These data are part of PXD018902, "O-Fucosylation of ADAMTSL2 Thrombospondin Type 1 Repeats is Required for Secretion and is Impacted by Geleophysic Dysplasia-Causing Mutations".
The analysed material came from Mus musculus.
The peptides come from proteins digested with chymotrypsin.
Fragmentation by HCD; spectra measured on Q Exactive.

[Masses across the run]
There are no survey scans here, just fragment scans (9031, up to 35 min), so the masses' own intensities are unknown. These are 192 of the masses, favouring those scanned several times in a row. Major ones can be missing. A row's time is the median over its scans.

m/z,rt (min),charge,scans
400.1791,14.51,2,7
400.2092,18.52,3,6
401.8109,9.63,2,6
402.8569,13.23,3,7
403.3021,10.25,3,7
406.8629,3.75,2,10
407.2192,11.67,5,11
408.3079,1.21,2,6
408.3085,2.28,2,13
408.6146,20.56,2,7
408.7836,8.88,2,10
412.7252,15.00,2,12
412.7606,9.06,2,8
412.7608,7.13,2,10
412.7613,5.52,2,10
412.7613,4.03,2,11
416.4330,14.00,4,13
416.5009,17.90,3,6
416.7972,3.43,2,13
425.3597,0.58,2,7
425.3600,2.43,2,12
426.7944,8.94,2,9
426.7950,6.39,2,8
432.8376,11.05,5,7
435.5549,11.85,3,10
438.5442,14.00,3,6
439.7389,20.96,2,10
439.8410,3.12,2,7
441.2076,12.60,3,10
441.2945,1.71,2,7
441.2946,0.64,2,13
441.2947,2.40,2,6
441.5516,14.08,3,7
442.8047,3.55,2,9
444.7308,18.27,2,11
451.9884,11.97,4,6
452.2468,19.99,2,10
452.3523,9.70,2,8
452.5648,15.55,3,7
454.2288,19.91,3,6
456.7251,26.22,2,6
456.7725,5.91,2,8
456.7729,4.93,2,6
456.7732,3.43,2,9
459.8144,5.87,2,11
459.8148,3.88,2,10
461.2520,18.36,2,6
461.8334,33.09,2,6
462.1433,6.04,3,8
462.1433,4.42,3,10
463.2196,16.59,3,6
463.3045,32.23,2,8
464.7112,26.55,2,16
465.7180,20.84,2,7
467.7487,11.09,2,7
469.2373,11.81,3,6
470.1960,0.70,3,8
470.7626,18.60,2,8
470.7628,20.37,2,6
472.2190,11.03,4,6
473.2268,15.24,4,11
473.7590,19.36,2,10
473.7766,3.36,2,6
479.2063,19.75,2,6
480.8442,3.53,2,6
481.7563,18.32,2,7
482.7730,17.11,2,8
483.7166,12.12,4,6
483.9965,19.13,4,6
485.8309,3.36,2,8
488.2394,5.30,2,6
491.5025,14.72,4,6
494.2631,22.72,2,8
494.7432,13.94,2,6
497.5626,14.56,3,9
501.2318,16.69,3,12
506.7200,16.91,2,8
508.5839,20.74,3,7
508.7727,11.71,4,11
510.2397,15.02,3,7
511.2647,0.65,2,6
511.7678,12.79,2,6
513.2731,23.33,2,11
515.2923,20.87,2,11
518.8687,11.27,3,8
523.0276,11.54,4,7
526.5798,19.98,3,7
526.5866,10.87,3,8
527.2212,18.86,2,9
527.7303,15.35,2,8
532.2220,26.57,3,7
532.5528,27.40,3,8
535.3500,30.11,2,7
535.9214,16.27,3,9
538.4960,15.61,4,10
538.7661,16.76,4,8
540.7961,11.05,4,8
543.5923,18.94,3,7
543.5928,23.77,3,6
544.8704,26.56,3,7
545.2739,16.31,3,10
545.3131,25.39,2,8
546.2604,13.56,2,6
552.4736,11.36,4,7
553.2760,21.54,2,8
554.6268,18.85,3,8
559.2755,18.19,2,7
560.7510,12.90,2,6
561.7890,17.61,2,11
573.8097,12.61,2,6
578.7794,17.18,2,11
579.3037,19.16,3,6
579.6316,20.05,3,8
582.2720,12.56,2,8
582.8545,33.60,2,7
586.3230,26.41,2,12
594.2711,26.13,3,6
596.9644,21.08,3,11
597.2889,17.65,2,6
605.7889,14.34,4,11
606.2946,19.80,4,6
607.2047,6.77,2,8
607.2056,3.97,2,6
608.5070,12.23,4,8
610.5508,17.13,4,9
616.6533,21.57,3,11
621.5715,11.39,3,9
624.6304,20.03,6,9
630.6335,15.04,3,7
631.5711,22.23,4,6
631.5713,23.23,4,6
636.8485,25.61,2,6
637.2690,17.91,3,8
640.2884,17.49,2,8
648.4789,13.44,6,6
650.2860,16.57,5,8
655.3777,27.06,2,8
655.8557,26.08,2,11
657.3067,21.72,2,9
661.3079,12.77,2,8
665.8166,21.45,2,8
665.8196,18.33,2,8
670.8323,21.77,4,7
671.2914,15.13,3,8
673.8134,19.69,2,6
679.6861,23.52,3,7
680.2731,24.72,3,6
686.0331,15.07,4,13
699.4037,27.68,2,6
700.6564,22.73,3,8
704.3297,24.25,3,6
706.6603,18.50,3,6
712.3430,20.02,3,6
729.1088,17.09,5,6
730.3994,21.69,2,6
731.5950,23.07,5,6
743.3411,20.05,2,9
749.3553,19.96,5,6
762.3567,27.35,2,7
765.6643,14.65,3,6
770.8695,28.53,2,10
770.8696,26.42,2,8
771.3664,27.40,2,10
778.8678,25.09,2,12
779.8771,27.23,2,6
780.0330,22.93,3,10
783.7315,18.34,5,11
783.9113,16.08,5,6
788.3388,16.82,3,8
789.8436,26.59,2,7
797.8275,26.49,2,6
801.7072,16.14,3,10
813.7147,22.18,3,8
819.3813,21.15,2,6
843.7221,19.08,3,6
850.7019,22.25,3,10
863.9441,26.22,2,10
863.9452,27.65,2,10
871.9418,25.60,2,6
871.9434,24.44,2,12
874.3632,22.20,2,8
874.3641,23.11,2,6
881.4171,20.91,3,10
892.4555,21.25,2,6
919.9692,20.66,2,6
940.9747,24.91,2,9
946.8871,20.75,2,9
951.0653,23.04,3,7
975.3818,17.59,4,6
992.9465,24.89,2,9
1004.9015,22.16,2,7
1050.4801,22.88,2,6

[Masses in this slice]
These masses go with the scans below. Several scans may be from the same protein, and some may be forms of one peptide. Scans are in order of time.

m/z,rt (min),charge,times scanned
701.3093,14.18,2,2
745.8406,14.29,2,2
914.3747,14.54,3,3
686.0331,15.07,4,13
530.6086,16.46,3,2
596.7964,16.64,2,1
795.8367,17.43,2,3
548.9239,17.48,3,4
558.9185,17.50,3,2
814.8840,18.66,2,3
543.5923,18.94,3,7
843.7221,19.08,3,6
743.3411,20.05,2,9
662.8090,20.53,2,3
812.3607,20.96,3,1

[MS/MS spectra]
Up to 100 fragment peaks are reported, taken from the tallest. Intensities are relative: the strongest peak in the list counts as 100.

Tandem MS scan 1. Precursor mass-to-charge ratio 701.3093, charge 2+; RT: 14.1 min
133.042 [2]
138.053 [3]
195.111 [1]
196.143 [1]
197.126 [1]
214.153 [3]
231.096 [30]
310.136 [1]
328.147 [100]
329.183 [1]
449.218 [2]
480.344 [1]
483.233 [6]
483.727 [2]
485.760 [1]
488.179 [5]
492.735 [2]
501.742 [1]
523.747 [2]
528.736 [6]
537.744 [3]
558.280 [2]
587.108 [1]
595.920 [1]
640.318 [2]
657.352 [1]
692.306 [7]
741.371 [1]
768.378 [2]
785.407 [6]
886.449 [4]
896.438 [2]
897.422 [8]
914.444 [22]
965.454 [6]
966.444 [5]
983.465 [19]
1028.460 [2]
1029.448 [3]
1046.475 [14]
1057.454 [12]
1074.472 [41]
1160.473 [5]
Best match: QLC(cam)RVQEC(cam)PPD
Reliability: near certain, 99%
Protein: ADAMTS-like protein 2 (Adamtsl2, Q7TSK7)
Peak identities: y3 328.15 | b8 1074.47 | y2 231.10 | b7 914.44 | b8-NH3 1057.45 | b7-NH3 897.42 | p-H2O^2+ 692.31 | b8-H2O^2+ 528.74 | b6 785.41 | y4 488.18 | y9 1160.47 | a7 886.45 | a2 214.15 | b8^2+ 537.74 | b6-NH3 768.38 | immonium C(cam) 133.04 | b5-NH3 640.32 | b7-NH3^2+ 449.22 | b4 558.28 | b7-H2O 896.44 | b5 657.35 | y3-H2O 310.14 | internal PP 195.11 | b5^2+ 329.18

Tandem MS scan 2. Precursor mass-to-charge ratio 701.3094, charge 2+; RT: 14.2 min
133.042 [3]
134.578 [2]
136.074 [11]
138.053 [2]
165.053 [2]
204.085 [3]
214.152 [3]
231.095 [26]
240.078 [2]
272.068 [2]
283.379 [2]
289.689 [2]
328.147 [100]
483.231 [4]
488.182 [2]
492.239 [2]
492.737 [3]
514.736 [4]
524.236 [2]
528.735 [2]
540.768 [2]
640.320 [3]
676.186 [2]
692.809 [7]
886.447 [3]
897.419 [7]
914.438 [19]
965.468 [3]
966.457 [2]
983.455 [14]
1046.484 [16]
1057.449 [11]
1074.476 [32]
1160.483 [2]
Same precursor as scan 1 and at about the same time. The peaks in common include that scan's b7, b8, y2, y3, y4 and y9.
Best match: QLC(cam)RVQEC(cam)PPD
Reliability: very likely, 90%
Protein: ADAMTS-like protein 2 (Adamtsl2, Q7TSK7)
Peak identities: y3 328.15 | b8 1074.48 | y2 231.10 | b7 914.44 | a8 1046.48 | b8-NH3 1057.45 | b7-NH3 897.42 | p-NH3^2+ 692.81 | immonium C(cam) 133.04 | a2 214.15 | a7 886.45 | b5-NH3 640.32 | b8-H2O^2+ 528.74 | y9 1160.48 | y4 488.18

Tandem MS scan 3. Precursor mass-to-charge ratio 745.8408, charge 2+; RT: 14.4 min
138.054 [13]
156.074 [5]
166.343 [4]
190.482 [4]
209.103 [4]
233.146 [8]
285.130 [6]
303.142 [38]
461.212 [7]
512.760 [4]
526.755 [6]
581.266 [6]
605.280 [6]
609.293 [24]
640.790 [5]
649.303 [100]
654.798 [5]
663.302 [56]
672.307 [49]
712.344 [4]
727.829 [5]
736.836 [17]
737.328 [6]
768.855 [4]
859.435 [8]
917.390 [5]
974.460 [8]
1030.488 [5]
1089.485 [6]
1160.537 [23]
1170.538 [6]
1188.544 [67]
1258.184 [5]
Best match: SADKDDREISAHF
Reliability: near certain, 99%
Protein: ADAMTS-like protein 2 (Adamtsl2, Q7TSK7)
Peak identities: b11 1188.54 | b12^2+ 663.30 | y2 303.14 | y10^2+ 609.29 | a11 1160.54 | p-H2O^2+ 736.84 | y7 859.44 | y8 974.46 | y4 461.21 | y9 1089.49 | p-NH3^2+ 737.33 | b11-H2O 1170.54 | b8 917.39 | internal AH 209.10

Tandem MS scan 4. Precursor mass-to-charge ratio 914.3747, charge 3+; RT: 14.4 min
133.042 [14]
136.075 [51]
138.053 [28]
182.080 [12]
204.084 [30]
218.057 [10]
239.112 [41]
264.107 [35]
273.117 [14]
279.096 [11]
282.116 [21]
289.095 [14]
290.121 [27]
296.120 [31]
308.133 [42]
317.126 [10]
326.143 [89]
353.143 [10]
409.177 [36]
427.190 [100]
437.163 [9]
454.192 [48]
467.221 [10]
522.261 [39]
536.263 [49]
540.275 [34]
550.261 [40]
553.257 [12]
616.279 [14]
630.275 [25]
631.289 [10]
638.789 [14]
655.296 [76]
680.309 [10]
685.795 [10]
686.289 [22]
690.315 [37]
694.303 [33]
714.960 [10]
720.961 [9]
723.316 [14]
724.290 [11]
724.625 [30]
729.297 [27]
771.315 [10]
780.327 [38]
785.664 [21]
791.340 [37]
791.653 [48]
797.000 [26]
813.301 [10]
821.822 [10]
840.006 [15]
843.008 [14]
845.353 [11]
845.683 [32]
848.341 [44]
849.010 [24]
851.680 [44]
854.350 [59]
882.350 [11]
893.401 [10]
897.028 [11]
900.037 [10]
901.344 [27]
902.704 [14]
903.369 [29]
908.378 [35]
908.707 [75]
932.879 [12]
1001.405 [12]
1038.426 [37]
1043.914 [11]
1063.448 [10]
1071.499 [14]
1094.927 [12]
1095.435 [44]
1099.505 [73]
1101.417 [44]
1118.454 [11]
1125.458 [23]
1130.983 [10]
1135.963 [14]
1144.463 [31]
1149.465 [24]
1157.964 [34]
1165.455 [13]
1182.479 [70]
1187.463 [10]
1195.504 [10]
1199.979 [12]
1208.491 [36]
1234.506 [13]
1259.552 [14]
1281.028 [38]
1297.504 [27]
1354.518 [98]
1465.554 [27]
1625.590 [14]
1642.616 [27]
Best match: STHTLDKC(cam)GVC(cam)QGDGSSC(cam)THVTGNY
Reliability: near certain, 99%
Protein: ADAMTS-like protein 2 (Adamtsl2, Q7TSK7)
Peak identities: b4 427.19 | y13 1354.52 | b3 326.14 | b6 655.30 | p-NH3^3+ 908.71 | b10 1099.51 | y11 1182.48 | immonium Y 136.08 | y4 454.19 | y20^2+ 1101.42 | y23^3+ 851.68 | b3-H2O 308.13 | internal TH 239.11 | b10^2+ 550.26 | b5-H2O 522.26 | b14^2+ 780.33 | y6 690.32 | y9 1038.43 | b4-H2O 409.18 | y22^2+ 1208.49 | p-H2O^3+ 908.38 | b5 540.28 | y21^2+ 1157.96 | b12^2+ 694.30 | b21^2+ 1144.46 | y2 296.12 | y12 1297.50 | y14-NH3 1465.55 | y15 1642.62 | b11^2+ 630.28 | y21-NH3^2+ 1149.47 | y10 1125.46 | y15-NH3 1625.59 | b21-NH3^2+ 1135.96 | internal C(cam)Q 289.10 | immonium C(cam) 133.04 | b11 1259.55 | internal TGN 273.12 | y11-NH3 1165.46 | y5 553.26 | y22-NH3^2+ 1199.98 | b20^2+ 1094.93 | y1 182.08 | y2-NH3 279.10 | y19^2+ 1043.91 | y15^2+ 821.82 | b12-NH3^2+ 685.80 | internal C(cam)GV 317.13 | y15-NH3^2+ 813.30 | internal C(cam)G 218.06 | y3 353.14 | internal HTLD 467.22 | b14-H2O^2+ 771.32 | y4-NH3 437.16

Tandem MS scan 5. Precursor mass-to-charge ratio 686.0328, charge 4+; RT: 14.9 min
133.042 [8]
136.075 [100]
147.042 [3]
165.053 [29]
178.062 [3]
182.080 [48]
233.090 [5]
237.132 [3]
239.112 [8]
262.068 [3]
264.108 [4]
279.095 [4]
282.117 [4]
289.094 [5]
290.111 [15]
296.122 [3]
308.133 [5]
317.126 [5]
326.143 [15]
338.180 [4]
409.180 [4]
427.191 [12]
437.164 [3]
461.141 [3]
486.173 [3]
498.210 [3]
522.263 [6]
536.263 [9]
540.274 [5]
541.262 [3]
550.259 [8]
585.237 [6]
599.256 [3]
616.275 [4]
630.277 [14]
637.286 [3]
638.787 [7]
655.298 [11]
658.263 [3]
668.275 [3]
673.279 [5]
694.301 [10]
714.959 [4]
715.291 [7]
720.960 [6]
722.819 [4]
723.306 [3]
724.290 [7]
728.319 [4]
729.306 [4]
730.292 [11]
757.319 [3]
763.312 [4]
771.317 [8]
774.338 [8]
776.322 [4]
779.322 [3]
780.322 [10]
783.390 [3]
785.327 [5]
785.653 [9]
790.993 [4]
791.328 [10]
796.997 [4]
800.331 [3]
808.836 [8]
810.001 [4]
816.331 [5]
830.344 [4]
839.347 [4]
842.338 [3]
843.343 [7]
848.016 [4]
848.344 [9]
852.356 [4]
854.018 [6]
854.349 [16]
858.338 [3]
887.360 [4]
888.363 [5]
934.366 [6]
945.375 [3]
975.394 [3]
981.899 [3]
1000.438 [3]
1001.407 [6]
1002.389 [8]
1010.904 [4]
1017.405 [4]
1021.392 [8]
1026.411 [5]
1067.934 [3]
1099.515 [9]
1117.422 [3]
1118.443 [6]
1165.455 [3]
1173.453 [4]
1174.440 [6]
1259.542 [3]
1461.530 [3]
The same neutral mass as scan 4, in a different charge state. Recurring here: scan 4's b10, b10^2+, b11, b11^2+, b12^2+, b14^2+, y1 and y2.
Best match: STHTLDKC(cam)GVC(cam)QGDGSSC(cam)THVTGNY
Reliability: near certain, 99%
Protein: ADAMTS-like protein 2 (Adamtsl2, Q7TSK7)
Peak identities: immonium Y 136.08 | y1 182.08 | b24^3+ isotope 854.35 | b3 326.14 | b11^2+ 630.28 | b4 427.19 | b6 655.30 | b20^3+ 730.29 | b14^2+ 780.32 | b12^2+ 694.30 | b10 1099.52 | immonium C(cam) 133.04 | y9-NH3 1021.39 | y7-NH3 774.34 | internal TH 239.11 | b10^2+ 550.26 | b14-H2O^2+ 771.32 | b15^2+ 808.84 | b16-H2O^2+ 843.34 | b24^3+ 854.02 | b5-H2O 522.26 | y8-NH3 934.37 | b3-H2O 308.13 | b19^2+ 1026.41 | b5 540.27 | internal C(cam)Q 289.09 | internal C(cam)GV 317.13 | b13^2+ 722.82 | y2-NH3 279.10 | internal THV 338.18 | b21^3+ 763.31 | b17-NH3^2+ 887.36 | b16^2+ 852.36 | b19-H2O^2+ 1017.41 | b22^3+ 797.00 | b4-H2O 409.18 | y4-NH3 437.16 | b11 1259.54 | b9 1000.44 | internal SC(cam)TH 486.17 | internal C(cam)QGD 461.14 | internal C(cam)THV 498.21 | internal HV 237.13 | b15-NH3^2+ 800.33 | y2 296.12 | b6-H2O 637.29 | b7 783.39 | y11-NH3 1165.46

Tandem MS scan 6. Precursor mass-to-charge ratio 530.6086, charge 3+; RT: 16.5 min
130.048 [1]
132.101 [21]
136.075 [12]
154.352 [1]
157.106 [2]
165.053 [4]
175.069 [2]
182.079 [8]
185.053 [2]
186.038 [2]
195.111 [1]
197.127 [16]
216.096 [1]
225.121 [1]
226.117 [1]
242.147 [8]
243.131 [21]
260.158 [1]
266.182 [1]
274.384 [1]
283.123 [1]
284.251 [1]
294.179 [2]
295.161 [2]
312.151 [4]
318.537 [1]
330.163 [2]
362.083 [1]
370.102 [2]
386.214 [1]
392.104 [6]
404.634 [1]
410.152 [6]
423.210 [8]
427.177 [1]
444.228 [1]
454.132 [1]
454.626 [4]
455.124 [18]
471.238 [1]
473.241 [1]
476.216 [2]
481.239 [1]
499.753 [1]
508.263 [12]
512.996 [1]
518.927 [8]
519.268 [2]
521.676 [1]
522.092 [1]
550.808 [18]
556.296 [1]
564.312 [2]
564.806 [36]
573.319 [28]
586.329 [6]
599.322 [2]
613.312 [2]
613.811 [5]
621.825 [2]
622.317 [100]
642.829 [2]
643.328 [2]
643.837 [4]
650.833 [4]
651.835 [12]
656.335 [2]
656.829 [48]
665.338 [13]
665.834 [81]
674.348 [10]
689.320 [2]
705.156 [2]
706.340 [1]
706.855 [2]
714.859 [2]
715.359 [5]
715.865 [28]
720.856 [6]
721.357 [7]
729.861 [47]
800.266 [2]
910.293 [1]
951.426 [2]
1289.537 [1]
Best match: RQTSSERLGLN(deam)SQL
Reliability: near certain, 98%
Protein: ADAMTS-like protein 2 (Adamtsl2, Q7TSK7)
Peak identities: b11^2+ 622.32 | b12^2+ 665.83 | b12-H2O^2+ 656.83 | b13^2+ 729.86 | b10^2+ 564.81 | y1 132.10 | y2-NH3 243.13 | b9^2+ 508.26 | b7^2+ 423.21 | y2-H2O 242.15 | b13-H2O^2+ isotope 721.36 | b13-H2O^2+ 720.86 | b11-NH3^2+ 613.81 | b11-H2O^2+ 613.31 | b6 689.32 | internal SS 175.07 | y3-NH3 330.16 | b4 473.24 | internal SQ 216.10 | b10-NH3^2+ 556.30 | b9-NH3^2+ 499.75 | y2 260.16 | b8-NH3^2+ 471.24 | b3 386.21

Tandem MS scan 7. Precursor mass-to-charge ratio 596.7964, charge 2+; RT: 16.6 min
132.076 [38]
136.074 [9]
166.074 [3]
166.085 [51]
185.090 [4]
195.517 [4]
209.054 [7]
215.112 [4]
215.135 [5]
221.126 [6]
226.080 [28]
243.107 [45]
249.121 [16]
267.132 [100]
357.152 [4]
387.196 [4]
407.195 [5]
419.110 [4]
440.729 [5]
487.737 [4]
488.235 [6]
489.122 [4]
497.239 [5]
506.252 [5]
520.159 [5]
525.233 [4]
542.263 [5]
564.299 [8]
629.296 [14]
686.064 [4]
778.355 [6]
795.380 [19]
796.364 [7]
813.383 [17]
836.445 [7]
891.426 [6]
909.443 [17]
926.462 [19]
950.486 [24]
Best match: NQNGKSPSITF
Reliability: near certain, 99%
Protein: ADAMTS-like protein 2 (Adamtsl2, Q7TSK7)
Peak identities: y2 267.13 | y1 166.09 | b2 243.11 | b2-NH3 226.08 | y9 950.49 | b9 926.46 | b8 813.38 | b9-NH3 909.44 | y2-H2O 249.12 | b6 629.30 | y5 564.30 | y8 836.45 | b8^2+ 407.20 | internal IT 215.14 | b5 542.26 | b5-NH3 525.23 | internal NGKS 387.20 | a2 215.11 | b3 357.15 | internal SP 185.09

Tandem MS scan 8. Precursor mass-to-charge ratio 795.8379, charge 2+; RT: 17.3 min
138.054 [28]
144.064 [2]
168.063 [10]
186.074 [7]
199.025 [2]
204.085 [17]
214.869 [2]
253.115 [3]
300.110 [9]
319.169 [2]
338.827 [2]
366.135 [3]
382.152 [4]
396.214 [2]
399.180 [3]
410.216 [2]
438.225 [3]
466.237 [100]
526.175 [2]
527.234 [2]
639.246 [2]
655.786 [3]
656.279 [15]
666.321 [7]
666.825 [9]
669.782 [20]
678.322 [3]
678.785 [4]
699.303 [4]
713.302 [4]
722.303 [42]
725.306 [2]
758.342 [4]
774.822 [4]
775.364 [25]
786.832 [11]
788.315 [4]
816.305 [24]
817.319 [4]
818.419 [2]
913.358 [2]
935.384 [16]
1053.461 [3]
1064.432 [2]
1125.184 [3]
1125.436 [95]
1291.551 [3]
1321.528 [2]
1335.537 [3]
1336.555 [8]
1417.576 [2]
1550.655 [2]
Best match: C(pyrocam)RVQEC(cam)PPDGRSF
Reliability: likely, 75%
Other candidates: anything else (long shot, 25%)
Protein: ADAMTS-like protein 2 (Adamtsl2, Q7TSK7), if the peptide is right
Peak identities: y4 466.24 | b9 1125.44 | y7 775.36 | b6 816.31 | b11^2+ 669.78 | y8 935.38 | b5 656.28 | p-H2O^2+ 786.83 | b2 300.11 | b12^2+ 713.30 | b3-NH3 382.15 | y7-NH3 758.34 | a6 788.32 | y11 1291.55 | y6 678.32 | y2 253.12 | b3 399.18 | b4 527.23 | b11-NH3 1321.53 | b5-NH3 639.25 | b7 913.36 | y9 1064.43

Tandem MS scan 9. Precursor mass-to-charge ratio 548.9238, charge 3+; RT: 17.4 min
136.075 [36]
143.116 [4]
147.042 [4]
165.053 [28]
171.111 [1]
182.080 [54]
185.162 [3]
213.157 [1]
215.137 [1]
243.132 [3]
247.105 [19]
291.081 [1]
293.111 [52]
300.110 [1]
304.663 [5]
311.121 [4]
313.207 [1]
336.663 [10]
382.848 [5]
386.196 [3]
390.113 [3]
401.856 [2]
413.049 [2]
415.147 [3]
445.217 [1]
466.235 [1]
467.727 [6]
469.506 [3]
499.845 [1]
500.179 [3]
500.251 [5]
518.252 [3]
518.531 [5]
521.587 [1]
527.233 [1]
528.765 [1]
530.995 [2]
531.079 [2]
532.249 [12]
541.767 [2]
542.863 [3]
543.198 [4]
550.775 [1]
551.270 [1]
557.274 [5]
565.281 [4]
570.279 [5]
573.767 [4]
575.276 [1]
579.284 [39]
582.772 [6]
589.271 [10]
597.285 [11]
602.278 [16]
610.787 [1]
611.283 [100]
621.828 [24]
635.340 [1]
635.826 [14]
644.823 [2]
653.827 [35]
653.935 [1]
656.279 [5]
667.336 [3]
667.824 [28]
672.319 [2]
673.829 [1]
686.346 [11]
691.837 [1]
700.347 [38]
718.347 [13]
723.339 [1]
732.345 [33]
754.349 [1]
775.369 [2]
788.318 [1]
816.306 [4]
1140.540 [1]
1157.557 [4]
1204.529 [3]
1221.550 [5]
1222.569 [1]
Best match: RRPM(ox)DVYETGIEY
Reliability: near certain, 98%
Protein: ADAMTS-like protein 2 (Adamtsl2, Q7TSK7)
Peak identities: b10^2+ 611.28 | y1 182.08 | y2-H2O 293.11 | immonium Y 136.08 | b12^2+ 732.35 | b11^2+ 667.82 | b10-H2O^2+ 602.28 | b8^2+ 532.25 | b5^2+ 336.66 | b7^2+ 467.73 | b9^2+ 582.77 | b10 1221.55 | internal GI-CO 143.12 | y2 311.12 | b10-CH4SO 1157.56 | b9-H2O^2+ 573.77 | b6^2+ 386.20 | internal IE 243.13 | b10-NH3 1204.53 | b5 672.32 | b2 313.21 | internal GI 171.11 | internal IE-CO 215.14 | b12-H2O^2+ 723.34

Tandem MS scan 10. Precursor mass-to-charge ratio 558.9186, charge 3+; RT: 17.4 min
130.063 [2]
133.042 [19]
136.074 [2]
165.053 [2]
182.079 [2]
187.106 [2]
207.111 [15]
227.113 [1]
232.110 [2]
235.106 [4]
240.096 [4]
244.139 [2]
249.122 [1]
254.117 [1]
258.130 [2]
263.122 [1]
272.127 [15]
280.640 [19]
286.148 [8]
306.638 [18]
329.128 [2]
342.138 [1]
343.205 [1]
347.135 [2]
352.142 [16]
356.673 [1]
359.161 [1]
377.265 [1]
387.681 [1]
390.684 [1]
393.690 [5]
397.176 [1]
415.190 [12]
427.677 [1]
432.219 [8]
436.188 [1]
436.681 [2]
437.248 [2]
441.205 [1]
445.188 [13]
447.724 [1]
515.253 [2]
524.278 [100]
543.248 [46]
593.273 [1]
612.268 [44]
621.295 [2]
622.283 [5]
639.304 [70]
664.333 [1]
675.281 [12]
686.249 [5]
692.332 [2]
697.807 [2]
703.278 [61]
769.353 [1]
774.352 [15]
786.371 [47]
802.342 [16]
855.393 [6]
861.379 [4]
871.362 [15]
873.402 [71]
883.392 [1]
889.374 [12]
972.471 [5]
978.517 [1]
Best match: REEQC(cam)VSFN(deam)SRVY
Reliability: near certain, 99%
Protein: ADAMTS-like protein 2 (Adamtsl2, Q7TSK7)
Peak identities: y4 524.28 | y7 873.40 | y5 639.30 | b5 703.28 | y6 786.37 | b4 543.25 | immonium C(cam) 133.04 | b6 802.34 | b5^2+ 352.14 | internal SF-CO 207.11 | b7-H2O 871.36 | a6 774.35 | b4^2+ 272.13 | b7^2+ 445.19 | b3 415.19 | a5 675.28 | b7 889.37 | b2 286.15 | y7-H2O 855.39 | y6^2+ 393.69 | y8 972.47 | y5-NH3 622.28 | b5-NH3 686.25 | a7 861.38 | internal SF 235.11 | y5-H2O 621.30 | b7-NH3^2+ 436.68 | internal VS 187.11 | internal C(cam)VS 347.14 | y1 182.08 | b11^2+ 697.81 | immonium Y 136.07 | internal SR 244.14 | y3 437.25 | a4 515.25 | b7-H2O^2+ 436.19 | b4-H2O^2+ 263.12 | internal SRV 343.21 | b3-H2O 397.18

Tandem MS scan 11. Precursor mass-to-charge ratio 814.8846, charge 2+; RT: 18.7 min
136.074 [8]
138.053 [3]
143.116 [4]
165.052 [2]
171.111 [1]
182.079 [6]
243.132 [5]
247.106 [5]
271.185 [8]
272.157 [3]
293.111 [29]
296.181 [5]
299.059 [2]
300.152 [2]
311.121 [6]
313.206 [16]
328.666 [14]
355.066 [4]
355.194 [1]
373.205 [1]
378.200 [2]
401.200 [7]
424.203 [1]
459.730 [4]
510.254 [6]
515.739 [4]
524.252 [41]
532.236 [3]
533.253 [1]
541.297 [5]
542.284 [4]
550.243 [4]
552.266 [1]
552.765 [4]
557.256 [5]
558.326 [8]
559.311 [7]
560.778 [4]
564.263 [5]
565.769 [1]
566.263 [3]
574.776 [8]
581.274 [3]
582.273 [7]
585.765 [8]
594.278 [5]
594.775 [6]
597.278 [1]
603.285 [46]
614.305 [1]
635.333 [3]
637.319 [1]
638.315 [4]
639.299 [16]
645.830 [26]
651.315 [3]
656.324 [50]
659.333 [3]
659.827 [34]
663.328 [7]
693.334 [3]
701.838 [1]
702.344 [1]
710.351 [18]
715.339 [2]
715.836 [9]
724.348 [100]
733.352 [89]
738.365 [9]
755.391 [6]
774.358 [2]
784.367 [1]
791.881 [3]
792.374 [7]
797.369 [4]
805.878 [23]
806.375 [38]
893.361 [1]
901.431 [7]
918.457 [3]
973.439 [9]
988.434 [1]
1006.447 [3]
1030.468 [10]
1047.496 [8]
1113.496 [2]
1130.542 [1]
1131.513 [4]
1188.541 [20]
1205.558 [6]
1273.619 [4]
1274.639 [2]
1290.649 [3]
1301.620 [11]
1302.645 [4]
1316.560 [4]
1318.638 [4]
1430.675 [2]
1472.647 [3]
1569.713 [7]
Compared with scan 9, this peptide measures about 15.99 Da lighter. The peaks in common include that scan's b2, y1 and y2. Moved by the same mass, divided by the ion's charge: that scan's b5 to 656.32, b6^2+ to 378.20, b7^2+ to 459.73, b8^2+ to 524.25, b9^2+ to 574.78.
Best match: RRPMDVYETGIEY
Reliability: near certain, 99%
Protein: ADAMTS-like protein 2 (Adamtsl2, Q7TSK7)
Peak identities: b12^2+ 724.35 | b5 656.32 | b10^2+ 603.29 | b8^2+ 524.25 | p-NH3^2+ 806.38 | b11^2+ 659.83 | y2-H2O 293.11 | p-H2O^2+ 805.88 | b10-NH3 1188.54 | b2 313.21 | b5-NH3 639.30 | b11-NH3 1301.62 | b8-NH3 1030.47 | b6-NH3 738.37 | y8 973.44 | b12-NH3^2+ 715.84 | b9^2+ 574.78 | b8 1047.50 | immonium Y 136.07 | internal ETGI 401.20 | y5 582.27 | b7-NH3 901.43 | b10-NH3^2+ 594.78 | b10 1205.56 | y2 311.12 | y1 182.08 | b6 755.39 | b10-H2O^2+ 594.28 | internal IE 243.13 | b4 541.30 | b2-NH3 296.18 | y5-H2O 564.26 | b7^2+ 459.73 | b8-NH3^2+ 515.74 | b11 1318.64 | y11 1316.56 | b5-H2O 638.32 | internal GI-CO 143.12 | b9-NH3 1131.51 | internal TGI 272.16 | b7 918.46 | b11-NH3^2+ 651.32 | a11 1290.65 | b9-NH3^2+ 566.26 | y12 1472.65 | internal GIE 300.15 | b12-H2O^2+ 715.34 | b12-NH3 1430.68 | b6^2+ 378.20 | internal GI 171.11 | b9-H2O^2+ 565.77 | y3 424.20 | b9-H2O 1130.54

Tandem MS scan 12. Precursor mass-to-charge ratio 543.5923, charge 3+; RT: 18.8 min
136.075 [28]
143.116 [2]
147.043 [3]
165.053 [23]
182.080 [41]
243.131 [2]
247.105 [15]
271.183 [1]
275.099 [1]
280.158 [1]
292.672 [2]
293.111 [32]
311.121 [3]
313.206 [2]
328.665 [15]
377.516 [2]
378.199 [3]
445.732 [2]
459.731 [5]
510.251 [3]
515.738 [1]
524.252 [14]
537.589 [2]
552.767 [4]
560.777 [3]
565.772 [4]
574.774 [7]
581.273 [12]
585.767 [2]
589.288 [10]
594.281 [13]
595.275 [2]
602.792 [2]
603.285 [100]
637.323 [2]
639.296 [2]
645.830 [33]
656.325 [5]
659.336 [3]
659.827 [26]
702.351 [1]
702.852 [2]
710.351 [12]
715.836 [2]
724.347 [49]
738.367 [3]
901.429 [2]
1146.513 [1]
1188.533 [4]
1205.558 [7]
The same neutral mass as scan 11, in a different charge state and at about the same time. The peaks in common include scan 11's b8^2+, b9^2+, b10, b10^2+, b11^2+, b12^2+, y1 and y2.
Best match: RRPMDVYETGIEY
Reliability: near certain, 99%
Protein: ADAMTS-like protein 2 (Adamtsl2, Q7TSK7)
Peak identities: b10^2+ 603.29 | b12^2+ 724.35 | y1 182.08 | y2-H2O 293.11 | immonium Y 136.08 | b11^2+ 659.83 | b5^2+ 328.67 | b8^2+ 524.25 | b10-H2O^2+ 594.28 | b9^2+ 574.77 | b10 1205.56 | b7^2+ 459.73 | b5 656.33 | b9-H2O^2+ 565.77 | b10-NH3 1188.53 | y2 311.12 | b6-NH3 738.37 | b6^2+ 378.20 | b2 313.21 | p-H2O^3+ 537.59 | b5-NH3 639.30 | b12-NH3^2+ 715.84 | b7-NH3 901.43 | internal IE 243.13 | b8-NH3^2+ 515.74

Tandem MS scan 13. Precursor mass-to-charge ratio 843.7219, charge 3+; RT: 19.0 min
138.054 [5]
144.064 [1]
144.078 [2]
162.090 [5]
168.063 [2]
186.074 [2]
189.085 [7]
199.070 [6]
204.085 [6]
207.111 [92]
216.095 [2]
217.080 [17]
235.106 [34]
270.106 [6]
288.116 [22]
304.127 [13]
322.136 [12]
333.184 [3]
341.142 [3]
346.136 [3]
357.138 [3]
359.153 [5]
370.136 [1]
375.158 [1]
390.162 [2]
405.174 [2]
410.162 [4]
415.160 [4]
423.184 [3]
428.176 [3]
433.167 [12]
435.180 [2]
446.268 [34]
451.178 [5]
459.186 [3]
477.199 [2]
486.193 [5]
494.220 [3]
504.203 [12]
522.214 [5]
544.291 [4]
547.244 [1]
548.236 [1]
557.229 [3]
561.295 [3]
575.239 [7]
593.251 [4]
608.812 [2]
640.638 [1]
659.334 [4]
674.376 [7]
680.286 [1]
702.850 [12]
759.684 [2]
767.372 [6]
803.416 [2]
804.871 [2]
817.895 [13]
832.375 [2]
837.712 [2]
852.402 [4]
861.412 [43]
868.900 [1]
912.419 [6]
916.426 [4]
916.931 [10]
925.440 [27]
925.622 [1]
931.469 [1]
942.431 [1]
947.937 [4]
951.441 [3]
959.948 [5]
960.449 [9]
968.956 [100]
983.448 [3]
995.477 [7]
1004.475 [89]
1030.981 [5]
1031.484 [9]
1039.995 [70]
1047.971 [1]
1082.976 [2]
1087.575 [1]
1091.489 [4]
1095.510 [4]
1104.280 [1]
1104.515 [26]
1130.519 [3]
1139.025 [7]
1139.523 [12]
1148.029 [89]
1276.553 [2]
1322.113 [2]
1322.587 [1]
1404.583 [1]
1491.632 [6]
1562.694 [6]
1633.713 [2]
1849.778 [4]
Best match: SFSEAASQSTESTERQELDSARL
Reliability: near certain, 99%
Protein: ADAMTS-like protein 2 (Adamtsl2, Q7TSK7)
Peak identities: y17^2+ 968.96 | a2 207.11 | y18^2+ 1004.48 | y21^2+ 1148.03 | y19^2+ 1040.00 | y15^2+ 861.41 | y4 446.27 | b2 235.11 | y16^2+ 925.44 | y20^2+ 1104.52 | internal SEA 288.12 | internal SE 217.08 | y14^2+ 817.90 | b3-H2O 304.13 | b4-H2O 433.17 | b5-H2O 504.20 | b3 322.14 | y21-NH3^2+ 1139.52 | y12^2+ 702.85 | y16-NH3^2+ 916.93 | y17-NH3^2+ 960.45 | y19-NH3^2+ 1031.48 | b6-H2O 575.24 | y21-H2O^2+ 1139.03 | y18-H2O^2+ 995.48 | internal ST 189.09 | y6 674.38 | y13^2+ 767.37 | internal SEA-H2O 270.11 | internal SE-H2O 199.07 | internal SEAA 359.15 | b4 451.18 | b5 522.21 | y17-H2O^2+ 959.95 | y19-H2O^2+ 1030.98 | y9^2+ 544.29 | b6 593.25 | y20-H2O^2+ 1095.51 | y11^2+ 659.33 | y16-H2O^2+ 916.43 | y15-H2O^2+ 852.40 | a5 494.22 | y5 561.30 | a4 423.18 | p-H2O^3+ 837.71 | y7 803.42 | internal FSEA 435.18 | y10^2+ 608.81 | internal SQ 216.10 | y9 1087.58 | b7 680.29 | y8 931.47

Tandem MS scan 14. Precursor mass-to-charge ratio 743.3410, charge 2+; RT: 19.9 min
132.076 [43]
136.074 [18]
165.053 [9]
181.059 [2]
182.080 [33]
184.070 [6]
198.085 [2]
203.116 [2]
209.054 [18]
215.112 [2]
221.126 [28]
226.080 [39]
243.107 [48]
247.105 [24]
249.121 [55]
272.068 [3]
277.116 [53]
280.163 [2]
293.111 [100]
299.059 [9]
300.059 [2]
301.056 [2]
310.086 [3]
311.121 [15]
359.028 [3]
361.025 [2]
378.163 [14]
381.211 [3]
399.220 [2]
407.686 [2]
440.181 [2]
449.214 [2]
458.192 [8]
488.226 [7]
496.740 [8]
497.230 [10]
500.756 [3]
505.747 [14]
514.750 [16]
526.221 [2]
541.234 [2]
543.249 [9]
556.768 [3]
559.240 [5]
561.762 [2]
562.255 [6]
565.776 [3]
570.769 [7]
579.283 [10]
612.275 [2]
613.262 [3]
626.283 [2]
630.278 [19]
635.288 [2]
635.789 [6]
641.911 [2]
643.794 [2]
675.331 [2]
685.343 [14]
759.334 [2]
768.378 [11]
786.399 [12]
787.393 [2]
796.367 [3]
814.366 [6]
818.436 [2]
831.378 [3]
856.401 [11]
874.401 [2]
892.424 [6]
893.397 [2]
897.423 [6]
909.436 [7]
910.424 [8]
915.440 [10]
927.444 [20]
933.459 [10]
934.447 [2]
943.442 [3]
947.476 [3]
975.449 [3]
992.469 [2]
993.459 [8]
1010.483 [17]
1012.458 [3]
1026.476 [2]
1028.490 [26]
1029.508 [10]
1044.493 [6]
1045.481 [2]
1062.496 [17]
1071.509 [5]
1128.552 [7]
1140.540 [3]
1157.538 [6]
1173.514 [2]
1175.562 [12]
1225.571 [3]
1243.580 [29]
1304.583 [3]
Best match: NQN(deam)GKSPSITFEY
Reliability: near certain, 99%
Protein: ADAMTS-like protein 2 (Adamtsl2, Q7TSK7)
Peak identities: y2-H2O 293.11 | internal TF 249.12 | internal FE 277.12 | b2 243.11 | b2-NH3 226.08 | y1 182.08 | y11 1243.58 | internal TF-CO 221.13 | b10 1028.49 | b9 927.44 | b6 630.28 | immonium Y 136.07 | b10-H2O 1010.48 | b10^2+ 514.75 | y2 311.12 | b10-H2O^2+ 505.75 | internal TFE 378.16 | b11 1175.56 | y7 856.40 | b11-H2O^2+ 579.28 | b5 543.25 | y3 458.19 | b9-NH3 910.42 | b9-H2O 909.44 | y10 1128.55 | b8 814.37 | b11-H2O 1157.54 | y4 559.24 | y11-H2O 1225.57 | b12 1304.58 | b6-NH3 613.26 | b8-H2O 796.37 | y8 943.44 | internal PSIT 399.22 | y3-H2O 440.18 | b12-H2O^2+ 643.79 | internal PSITFE 675.33 | b6-H2O 612.28 | b8^2+ 407.69 | y4-H2O 541.23 | b5-NH3 526.22 | a2 215.11

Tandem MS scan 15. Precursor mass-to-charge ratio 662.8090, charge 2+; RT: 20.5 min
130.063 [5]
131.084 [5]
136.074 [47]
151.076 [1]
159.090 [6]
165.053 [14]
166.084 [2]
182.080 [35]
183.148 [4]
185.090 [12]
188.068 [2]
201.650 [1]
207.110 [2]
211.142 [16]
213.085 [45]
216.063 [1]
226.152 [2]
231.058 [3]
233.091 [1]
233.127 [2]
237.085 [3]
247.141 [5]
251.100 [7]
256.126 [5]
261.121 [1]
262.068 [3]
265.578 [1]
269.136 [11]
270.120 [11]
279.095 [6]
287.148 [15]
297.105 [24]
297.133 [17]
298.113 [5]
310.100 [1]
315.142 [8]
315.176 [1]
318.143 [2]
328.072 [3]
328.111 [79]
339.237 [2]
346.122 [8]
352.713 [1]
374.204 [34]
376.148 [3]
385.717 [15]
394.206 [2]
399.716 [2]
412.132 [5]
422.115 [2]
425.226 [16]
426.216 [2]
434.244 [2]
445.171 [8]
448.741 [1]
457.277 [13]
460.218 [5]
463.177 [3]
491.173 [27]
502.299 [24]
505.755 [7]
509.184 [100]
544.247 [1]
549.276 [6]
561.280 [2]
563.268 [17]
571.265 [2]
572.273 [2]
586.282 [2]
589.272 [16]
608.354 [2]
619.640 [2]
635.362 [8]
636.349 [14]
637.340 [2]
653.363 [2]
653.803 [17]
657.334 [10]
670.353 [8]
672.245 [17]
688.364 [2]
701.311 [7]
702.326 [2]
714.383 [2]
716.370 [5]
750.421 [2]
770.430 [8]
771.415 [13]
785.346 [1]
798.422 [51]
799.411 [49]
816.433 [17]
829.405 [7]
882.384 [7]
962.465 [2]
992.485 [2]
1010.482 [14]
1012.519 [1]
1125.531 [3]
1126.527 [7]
Best match: QWKPLYPDDY
Reliability: near certain, 99%
Protein: ADAMTS-like protein 2 (Adamtsl2, Q7TSK7)
Peak identities: y4 509.18 | internal PDD 328.11 | b6-H2O 798.42 | b6-NH3 799.41 | immonium Y 136.07 | internal PD 213.09 | y1 182.08 | internal PLY 374.20 | y4-H2O 491.17 | y2 297.11 | internal KPLY 502.30 | b2-H2O 297.13 | b6 816.43 | y5 672.25 | p-H2O^2+ 653.80 | b9-H2O^2+ 563.27 | internal PL 211.14 | b3-H2O 425.23 | a2 287.15 | y8 1010.48 | b5-NH3 636.35 | internal PD-CO 185.09 | b5-H2O 635.36 | b2 315.14 | y7 882.38 | b8-H2O^2+ 505.76 | internal PLYPDD 701.31 | y2-H2O 279.10 | immonium W 159.09 | b2-NH3 298.11 | y3 412.13 | internal PL-CO 183.15 | internal DD 231.06 | internal YPD 376.15 | b9-H2O 1125.53 | internal KPL 339.24 | internal PLYPD 586.28 | b9^2+ 572.27 | internal YP-CO 233.13 | b6-H2O^2+ 399.72 | internal KP 226.15 | internal YP 261.12 | internal WK 315.18

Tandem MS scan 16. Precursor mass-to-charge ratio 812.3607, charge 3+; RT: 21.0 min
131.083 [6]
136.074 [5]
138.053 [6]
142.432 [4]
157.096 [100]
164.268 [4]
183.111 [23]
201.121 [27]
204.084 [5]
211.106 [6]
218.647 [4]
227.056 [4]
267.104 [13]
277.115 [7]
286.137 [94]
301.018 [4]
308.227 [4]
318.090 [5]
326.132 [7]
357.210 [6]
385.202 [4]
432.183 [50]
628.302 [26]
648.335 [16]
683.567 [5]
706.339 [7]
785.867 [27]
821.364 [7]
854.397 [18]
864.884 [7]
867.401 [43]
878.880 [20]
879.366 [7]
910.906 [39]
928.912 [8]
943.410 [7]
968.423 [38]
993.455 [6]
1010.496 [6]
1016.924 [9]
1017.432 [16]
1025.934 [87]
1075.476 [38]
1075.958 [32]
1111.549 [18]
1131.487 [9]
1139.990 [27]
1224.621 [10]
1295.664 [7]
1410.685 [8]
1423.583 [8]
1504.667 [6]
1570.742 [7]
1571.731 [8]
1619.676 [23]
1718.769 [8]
Best match: GVEVDDSYC(cam)DALTRPEPVHEF
Reliability: near certain, 99%
Protein: ADAMTS-like protein 2 (Adamtsl2, Q7TSK7)
Peak identities: b2 157.10 | b3 286.14 | y17^2+ 1025.93 | y3 432.18 | y14^2+ 867.40 | y15^2+ 910.91 | y16^2+ 968.42 | y18^2+ 1075.48 | y19^2+ 1139.99 | y13^2+ 785.87 | y5 628.30 | y9 1111.55 | y7 854.40 | y11^2+ 648.34 | y17-NH3^2+ 1017.43 | internal HE 267.10 | y10 1224.62 | y19-NH3^2+ 1131.49 | y17-H2O^2+ 1016.92 | y12 1410.69 | y2-H2O 277.12 | y11 1295.66 | y13 1570.74 | b18-H2O^2+ 993.46 | y8 1010.50 | a4 357.21 | immonium Y 136.07 | internal DDS 318.09 | b4 385.20

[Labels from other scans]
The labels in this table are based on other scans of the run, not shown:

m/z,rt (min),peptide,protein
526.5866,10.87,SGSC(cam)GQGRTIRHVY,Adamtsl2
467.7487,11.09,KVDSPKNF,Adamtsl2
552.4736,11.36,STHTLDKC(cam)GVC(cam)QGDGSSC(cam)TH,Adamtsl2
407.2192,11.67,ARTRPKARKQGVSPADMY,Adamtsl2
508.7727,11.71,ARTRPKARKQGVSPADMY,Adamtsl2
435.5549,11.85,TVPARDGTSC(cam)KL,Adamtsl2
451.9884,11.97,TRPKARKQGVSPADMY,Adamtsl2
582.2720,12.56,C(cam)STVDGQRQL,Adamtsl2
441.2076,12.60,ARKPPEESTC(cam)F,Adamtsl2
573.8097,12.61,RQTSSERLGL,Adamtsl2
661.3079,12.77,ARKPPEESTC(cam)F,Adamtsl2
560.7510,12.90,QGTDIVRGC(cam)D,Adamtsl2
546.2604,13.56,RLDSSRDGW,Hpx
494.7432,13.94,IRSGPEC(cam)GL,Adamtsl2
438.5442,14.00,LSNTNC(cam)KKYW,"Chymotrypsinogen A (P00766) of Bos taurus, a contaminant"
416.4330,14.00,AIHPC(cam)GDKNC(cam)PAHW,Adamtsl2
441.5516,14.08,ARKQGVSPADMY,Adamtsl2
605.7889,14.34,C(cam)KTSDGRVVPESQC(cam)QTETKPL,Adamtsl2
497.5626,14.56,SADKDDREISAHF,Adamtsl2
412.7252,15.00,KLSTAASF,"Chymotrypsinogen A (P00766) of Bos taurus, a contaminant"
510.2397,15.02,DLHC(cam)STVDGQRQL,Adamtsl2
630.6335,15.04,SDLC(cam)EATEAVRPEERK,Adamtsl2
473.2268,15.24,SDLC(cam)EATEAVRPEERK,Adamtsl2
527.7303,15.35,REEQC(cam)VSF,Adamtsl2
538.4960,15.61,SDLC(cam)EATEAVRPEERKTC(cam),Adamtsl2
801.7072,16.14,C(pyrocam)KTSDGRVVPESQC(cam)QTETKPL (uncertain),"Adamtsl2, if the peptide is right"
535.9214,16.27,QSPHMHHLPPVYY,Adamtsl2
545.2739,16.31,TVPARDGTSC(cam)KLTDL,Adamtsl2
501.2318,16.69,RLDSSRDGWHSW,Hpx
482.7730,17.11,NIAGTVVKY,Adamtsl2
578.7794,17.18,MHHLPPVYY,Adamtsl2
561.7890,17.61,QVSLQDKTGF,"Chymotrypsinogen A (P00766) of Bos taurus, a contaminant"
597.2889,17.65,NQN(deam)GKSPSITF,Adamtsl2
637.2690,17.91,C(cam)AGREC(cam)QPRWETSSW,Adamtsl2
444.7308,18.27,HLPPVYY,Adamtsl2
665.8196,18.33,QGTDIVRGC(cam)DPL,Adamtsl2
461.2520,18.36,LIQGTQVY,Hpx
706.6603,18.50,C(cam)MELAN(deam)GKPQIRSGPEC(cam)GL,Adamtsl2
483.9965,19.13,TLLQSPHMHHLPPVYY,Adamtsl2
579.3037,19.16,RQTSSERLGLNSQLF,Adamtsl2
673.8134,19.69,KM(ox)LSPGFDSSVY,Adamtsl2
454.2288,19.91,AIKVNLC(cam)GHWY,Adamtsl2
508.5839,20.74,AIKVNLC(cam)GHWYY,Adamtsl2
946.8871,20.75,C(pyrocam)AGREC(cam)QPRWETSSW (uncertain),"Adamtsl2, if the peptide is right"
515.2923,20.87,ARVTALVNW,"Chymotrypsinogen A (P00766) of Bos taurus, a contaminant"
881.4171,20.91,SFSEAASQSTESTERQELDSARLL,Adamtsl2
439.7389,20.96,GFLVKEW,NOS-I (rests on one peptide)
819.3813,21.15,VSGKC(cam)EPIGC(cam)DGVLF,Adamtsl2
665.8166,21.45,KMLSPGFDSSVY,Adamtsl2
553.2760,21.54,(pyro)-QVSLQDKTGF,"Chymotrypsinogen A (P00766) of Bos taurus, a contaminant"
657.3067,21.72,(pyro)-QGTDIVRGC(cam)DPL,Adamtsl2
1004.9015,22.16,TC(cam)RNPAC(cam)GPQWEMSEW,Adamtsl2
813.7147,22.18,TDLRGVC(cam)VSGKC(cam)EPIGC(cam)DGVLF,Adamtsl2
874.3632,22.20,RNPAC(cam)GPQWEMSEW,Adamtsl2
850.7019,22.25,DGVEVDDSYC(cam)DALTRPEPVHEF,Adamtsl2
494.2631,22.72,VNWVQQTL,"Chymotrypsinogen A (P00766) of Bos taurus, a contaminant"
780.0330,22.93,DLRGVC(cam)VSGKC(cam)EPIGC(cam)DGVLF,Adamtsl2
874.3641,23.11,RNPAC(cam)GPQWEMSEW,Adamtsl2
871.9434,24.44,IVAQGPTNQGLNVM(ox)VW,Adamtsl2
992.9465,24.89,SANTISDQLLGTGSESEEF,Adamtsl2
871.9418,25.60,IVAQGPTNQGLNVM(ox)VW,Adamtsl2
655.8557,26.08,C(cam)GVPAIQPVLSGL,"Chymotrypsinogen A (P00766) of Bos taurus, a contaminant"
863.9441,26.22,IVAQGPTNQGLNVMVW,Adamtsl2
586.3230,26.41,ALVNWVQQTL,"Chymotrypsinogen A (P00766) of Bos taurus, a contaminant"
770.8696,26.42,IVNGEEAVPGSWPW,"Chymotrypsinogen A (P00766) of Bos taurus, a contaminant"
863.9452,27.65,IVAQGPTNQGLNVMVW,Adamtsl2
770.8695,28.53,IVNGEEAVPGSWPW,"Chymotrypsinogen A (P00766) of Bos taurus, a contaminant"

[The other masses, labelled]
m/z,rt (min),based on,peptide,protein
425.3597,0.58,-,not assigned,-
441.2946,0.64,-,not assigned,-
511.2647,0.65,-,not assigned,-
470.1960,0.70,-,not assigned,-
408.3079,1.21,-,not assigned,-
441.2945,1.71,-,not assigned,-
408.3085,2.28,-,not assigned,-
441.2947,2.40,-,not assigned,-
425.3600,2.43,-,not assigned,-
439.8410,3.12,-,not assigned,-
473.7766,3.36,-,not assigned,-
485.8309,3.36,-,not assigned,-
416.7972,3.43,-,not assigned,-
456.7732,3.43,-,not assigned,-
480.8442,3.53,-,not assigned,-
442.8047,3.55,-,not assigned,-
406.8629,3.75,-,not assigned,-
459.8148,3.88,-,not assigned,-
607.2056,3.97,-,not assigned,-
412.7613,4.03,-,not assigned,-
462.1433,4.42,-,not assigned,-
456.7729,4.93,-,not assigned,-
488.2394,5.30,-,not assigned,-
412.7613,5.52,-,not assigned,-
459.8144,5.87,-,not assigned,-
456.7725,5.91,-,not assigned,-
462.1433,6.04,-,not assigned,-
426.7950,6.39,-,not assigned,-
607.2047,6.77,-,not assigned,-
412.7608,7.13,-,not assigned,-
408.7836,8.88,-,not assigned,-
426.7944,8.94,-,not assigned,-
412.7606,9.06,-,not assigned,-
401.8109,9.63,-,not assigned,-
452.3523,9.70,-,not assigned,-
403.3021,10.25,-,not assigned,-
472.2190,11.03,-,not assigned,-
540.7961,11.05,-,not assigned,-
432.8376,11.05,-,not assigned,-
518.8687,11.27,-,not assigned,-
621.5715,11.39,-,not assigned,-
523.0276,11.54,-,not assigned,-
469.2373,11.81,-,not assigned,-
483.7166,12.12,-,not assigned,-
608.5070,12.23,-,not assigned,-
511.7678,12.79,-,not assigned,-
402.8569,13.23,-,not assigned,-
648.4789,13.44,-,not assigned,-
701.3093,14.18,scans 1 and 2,QLC(cam)RVQEC(cam)PPD,Adamtsl2
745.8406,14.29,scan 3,SADKDDREISAHF,Adamtsl2
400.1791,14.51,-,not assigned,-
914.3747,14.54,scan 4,STHTLDKC(cam)GVC(cam)QGDGSSC(cam)THVTGNY,Adamtsl2
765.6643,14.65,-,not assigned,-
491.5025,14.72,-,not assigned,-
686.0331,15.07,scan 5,STHTLDKC(cam)GVC(cam)QGDGSSC(cam)THVTGNY,Adamtsl2
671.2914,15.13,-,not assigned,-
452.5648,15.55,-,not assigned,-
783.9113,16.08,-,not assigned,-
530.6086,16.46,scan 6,RQTSSERLGLN(deam)SQL,Adamtsl2
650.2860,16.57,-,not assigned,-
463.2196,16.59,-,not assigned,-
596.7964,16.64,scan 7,NQNGKSPSITF,Adamtsl2
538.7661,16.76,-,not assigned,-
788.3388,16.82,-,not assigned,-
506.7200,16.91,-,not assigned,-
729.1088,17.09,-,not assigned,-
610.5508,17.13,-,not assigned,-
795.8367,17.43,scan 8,C(pyrocam)RVQEC(cam)PPDGRSF (uncertain),"Adamtsl2, if the peptide is right"
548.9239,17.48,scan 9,RRPM(ox)DVYETGIEY,Adamtsl2
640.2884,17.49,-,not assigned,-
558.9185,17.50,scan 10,REEQC(cam)VSFN(deam)SRVY,Adamtsl2
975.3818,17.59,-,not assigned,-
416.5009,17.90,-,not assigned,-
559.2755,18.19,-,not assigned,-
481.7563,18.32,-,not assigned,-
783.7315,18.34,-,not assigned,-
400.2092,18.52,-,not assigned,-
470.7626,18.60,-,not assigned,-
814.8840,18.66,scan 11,RRPMDVYETGIEY,Adamtsl2
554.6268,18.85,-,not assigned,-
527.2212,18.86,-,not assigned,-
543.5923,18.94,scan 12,RRPMDVYETGIEY,Adamtsl2
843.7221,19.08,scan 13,SFSEAASQSTESTERQELDSARL,Adamtsl2
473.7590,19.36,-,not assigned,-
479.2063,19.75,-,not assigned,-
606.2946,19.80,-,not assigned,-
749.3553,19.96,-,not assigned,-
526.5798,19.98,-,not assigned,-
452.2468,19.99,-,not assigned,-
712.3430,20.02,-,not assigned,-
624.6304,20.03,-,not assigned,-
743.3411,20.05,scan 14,NQN(deam)GKSPSITFEY,Adamtsl2
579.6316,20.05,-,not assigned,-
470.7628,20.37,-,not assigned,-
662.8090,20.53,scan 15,QWKPLYPDDY,Adamtsl2
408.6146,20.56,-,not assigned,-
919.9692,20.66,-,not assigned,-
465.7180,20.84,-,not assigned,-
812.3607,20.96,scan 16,GVEVDDSYC(cam)DALTRPEPVHEF,Adamtsl2
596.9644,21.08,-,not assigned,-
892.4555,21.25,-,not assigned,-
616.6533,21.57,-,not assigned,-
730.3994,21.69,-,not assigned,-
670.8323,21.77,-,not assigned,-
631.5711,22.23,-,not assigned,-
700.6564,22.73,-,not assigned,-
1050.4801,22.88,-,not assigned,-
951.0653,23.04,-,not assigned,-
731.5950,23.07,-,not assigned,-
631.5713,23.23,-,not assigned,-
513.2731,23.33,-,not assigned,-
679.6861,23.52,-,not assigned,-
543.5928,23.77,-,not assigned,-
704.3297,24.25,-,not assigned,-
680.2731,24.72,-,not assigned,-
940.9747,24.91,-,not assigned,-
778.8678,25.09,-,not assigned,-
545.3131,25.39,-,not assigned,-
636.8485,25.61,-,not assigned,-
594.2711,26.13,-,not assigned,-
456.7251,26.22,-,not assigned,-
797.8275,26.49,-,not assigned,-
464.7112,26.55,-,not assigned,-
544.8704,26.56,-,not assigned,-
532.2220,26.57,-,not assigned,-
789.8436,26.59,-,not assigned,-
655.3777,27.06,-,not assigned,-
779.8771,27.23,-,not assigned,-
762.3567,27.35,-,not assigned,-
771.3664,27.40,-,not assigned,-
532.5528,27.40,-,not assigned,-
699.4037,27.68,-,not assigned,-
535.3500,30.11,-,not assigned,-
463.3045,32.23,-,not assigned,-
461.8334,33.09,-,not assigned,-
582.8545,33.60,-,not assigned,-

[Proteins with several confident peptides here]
- Scans 1, 2, 3, 4, 5, 6, 7, 9, 10, 11, 12, 13, 14, 15 and 16: 11 peptides of ADAMTS-like protein 2 (Adamtsl2, Q7TSK7). These scans cover residues 98-108, 113-125, 131-140, 196-220, 287-299, 316-328, 345-367, 379-392, 442-454 and 602-622 of its 957 residues. Scan 8 may belong here too.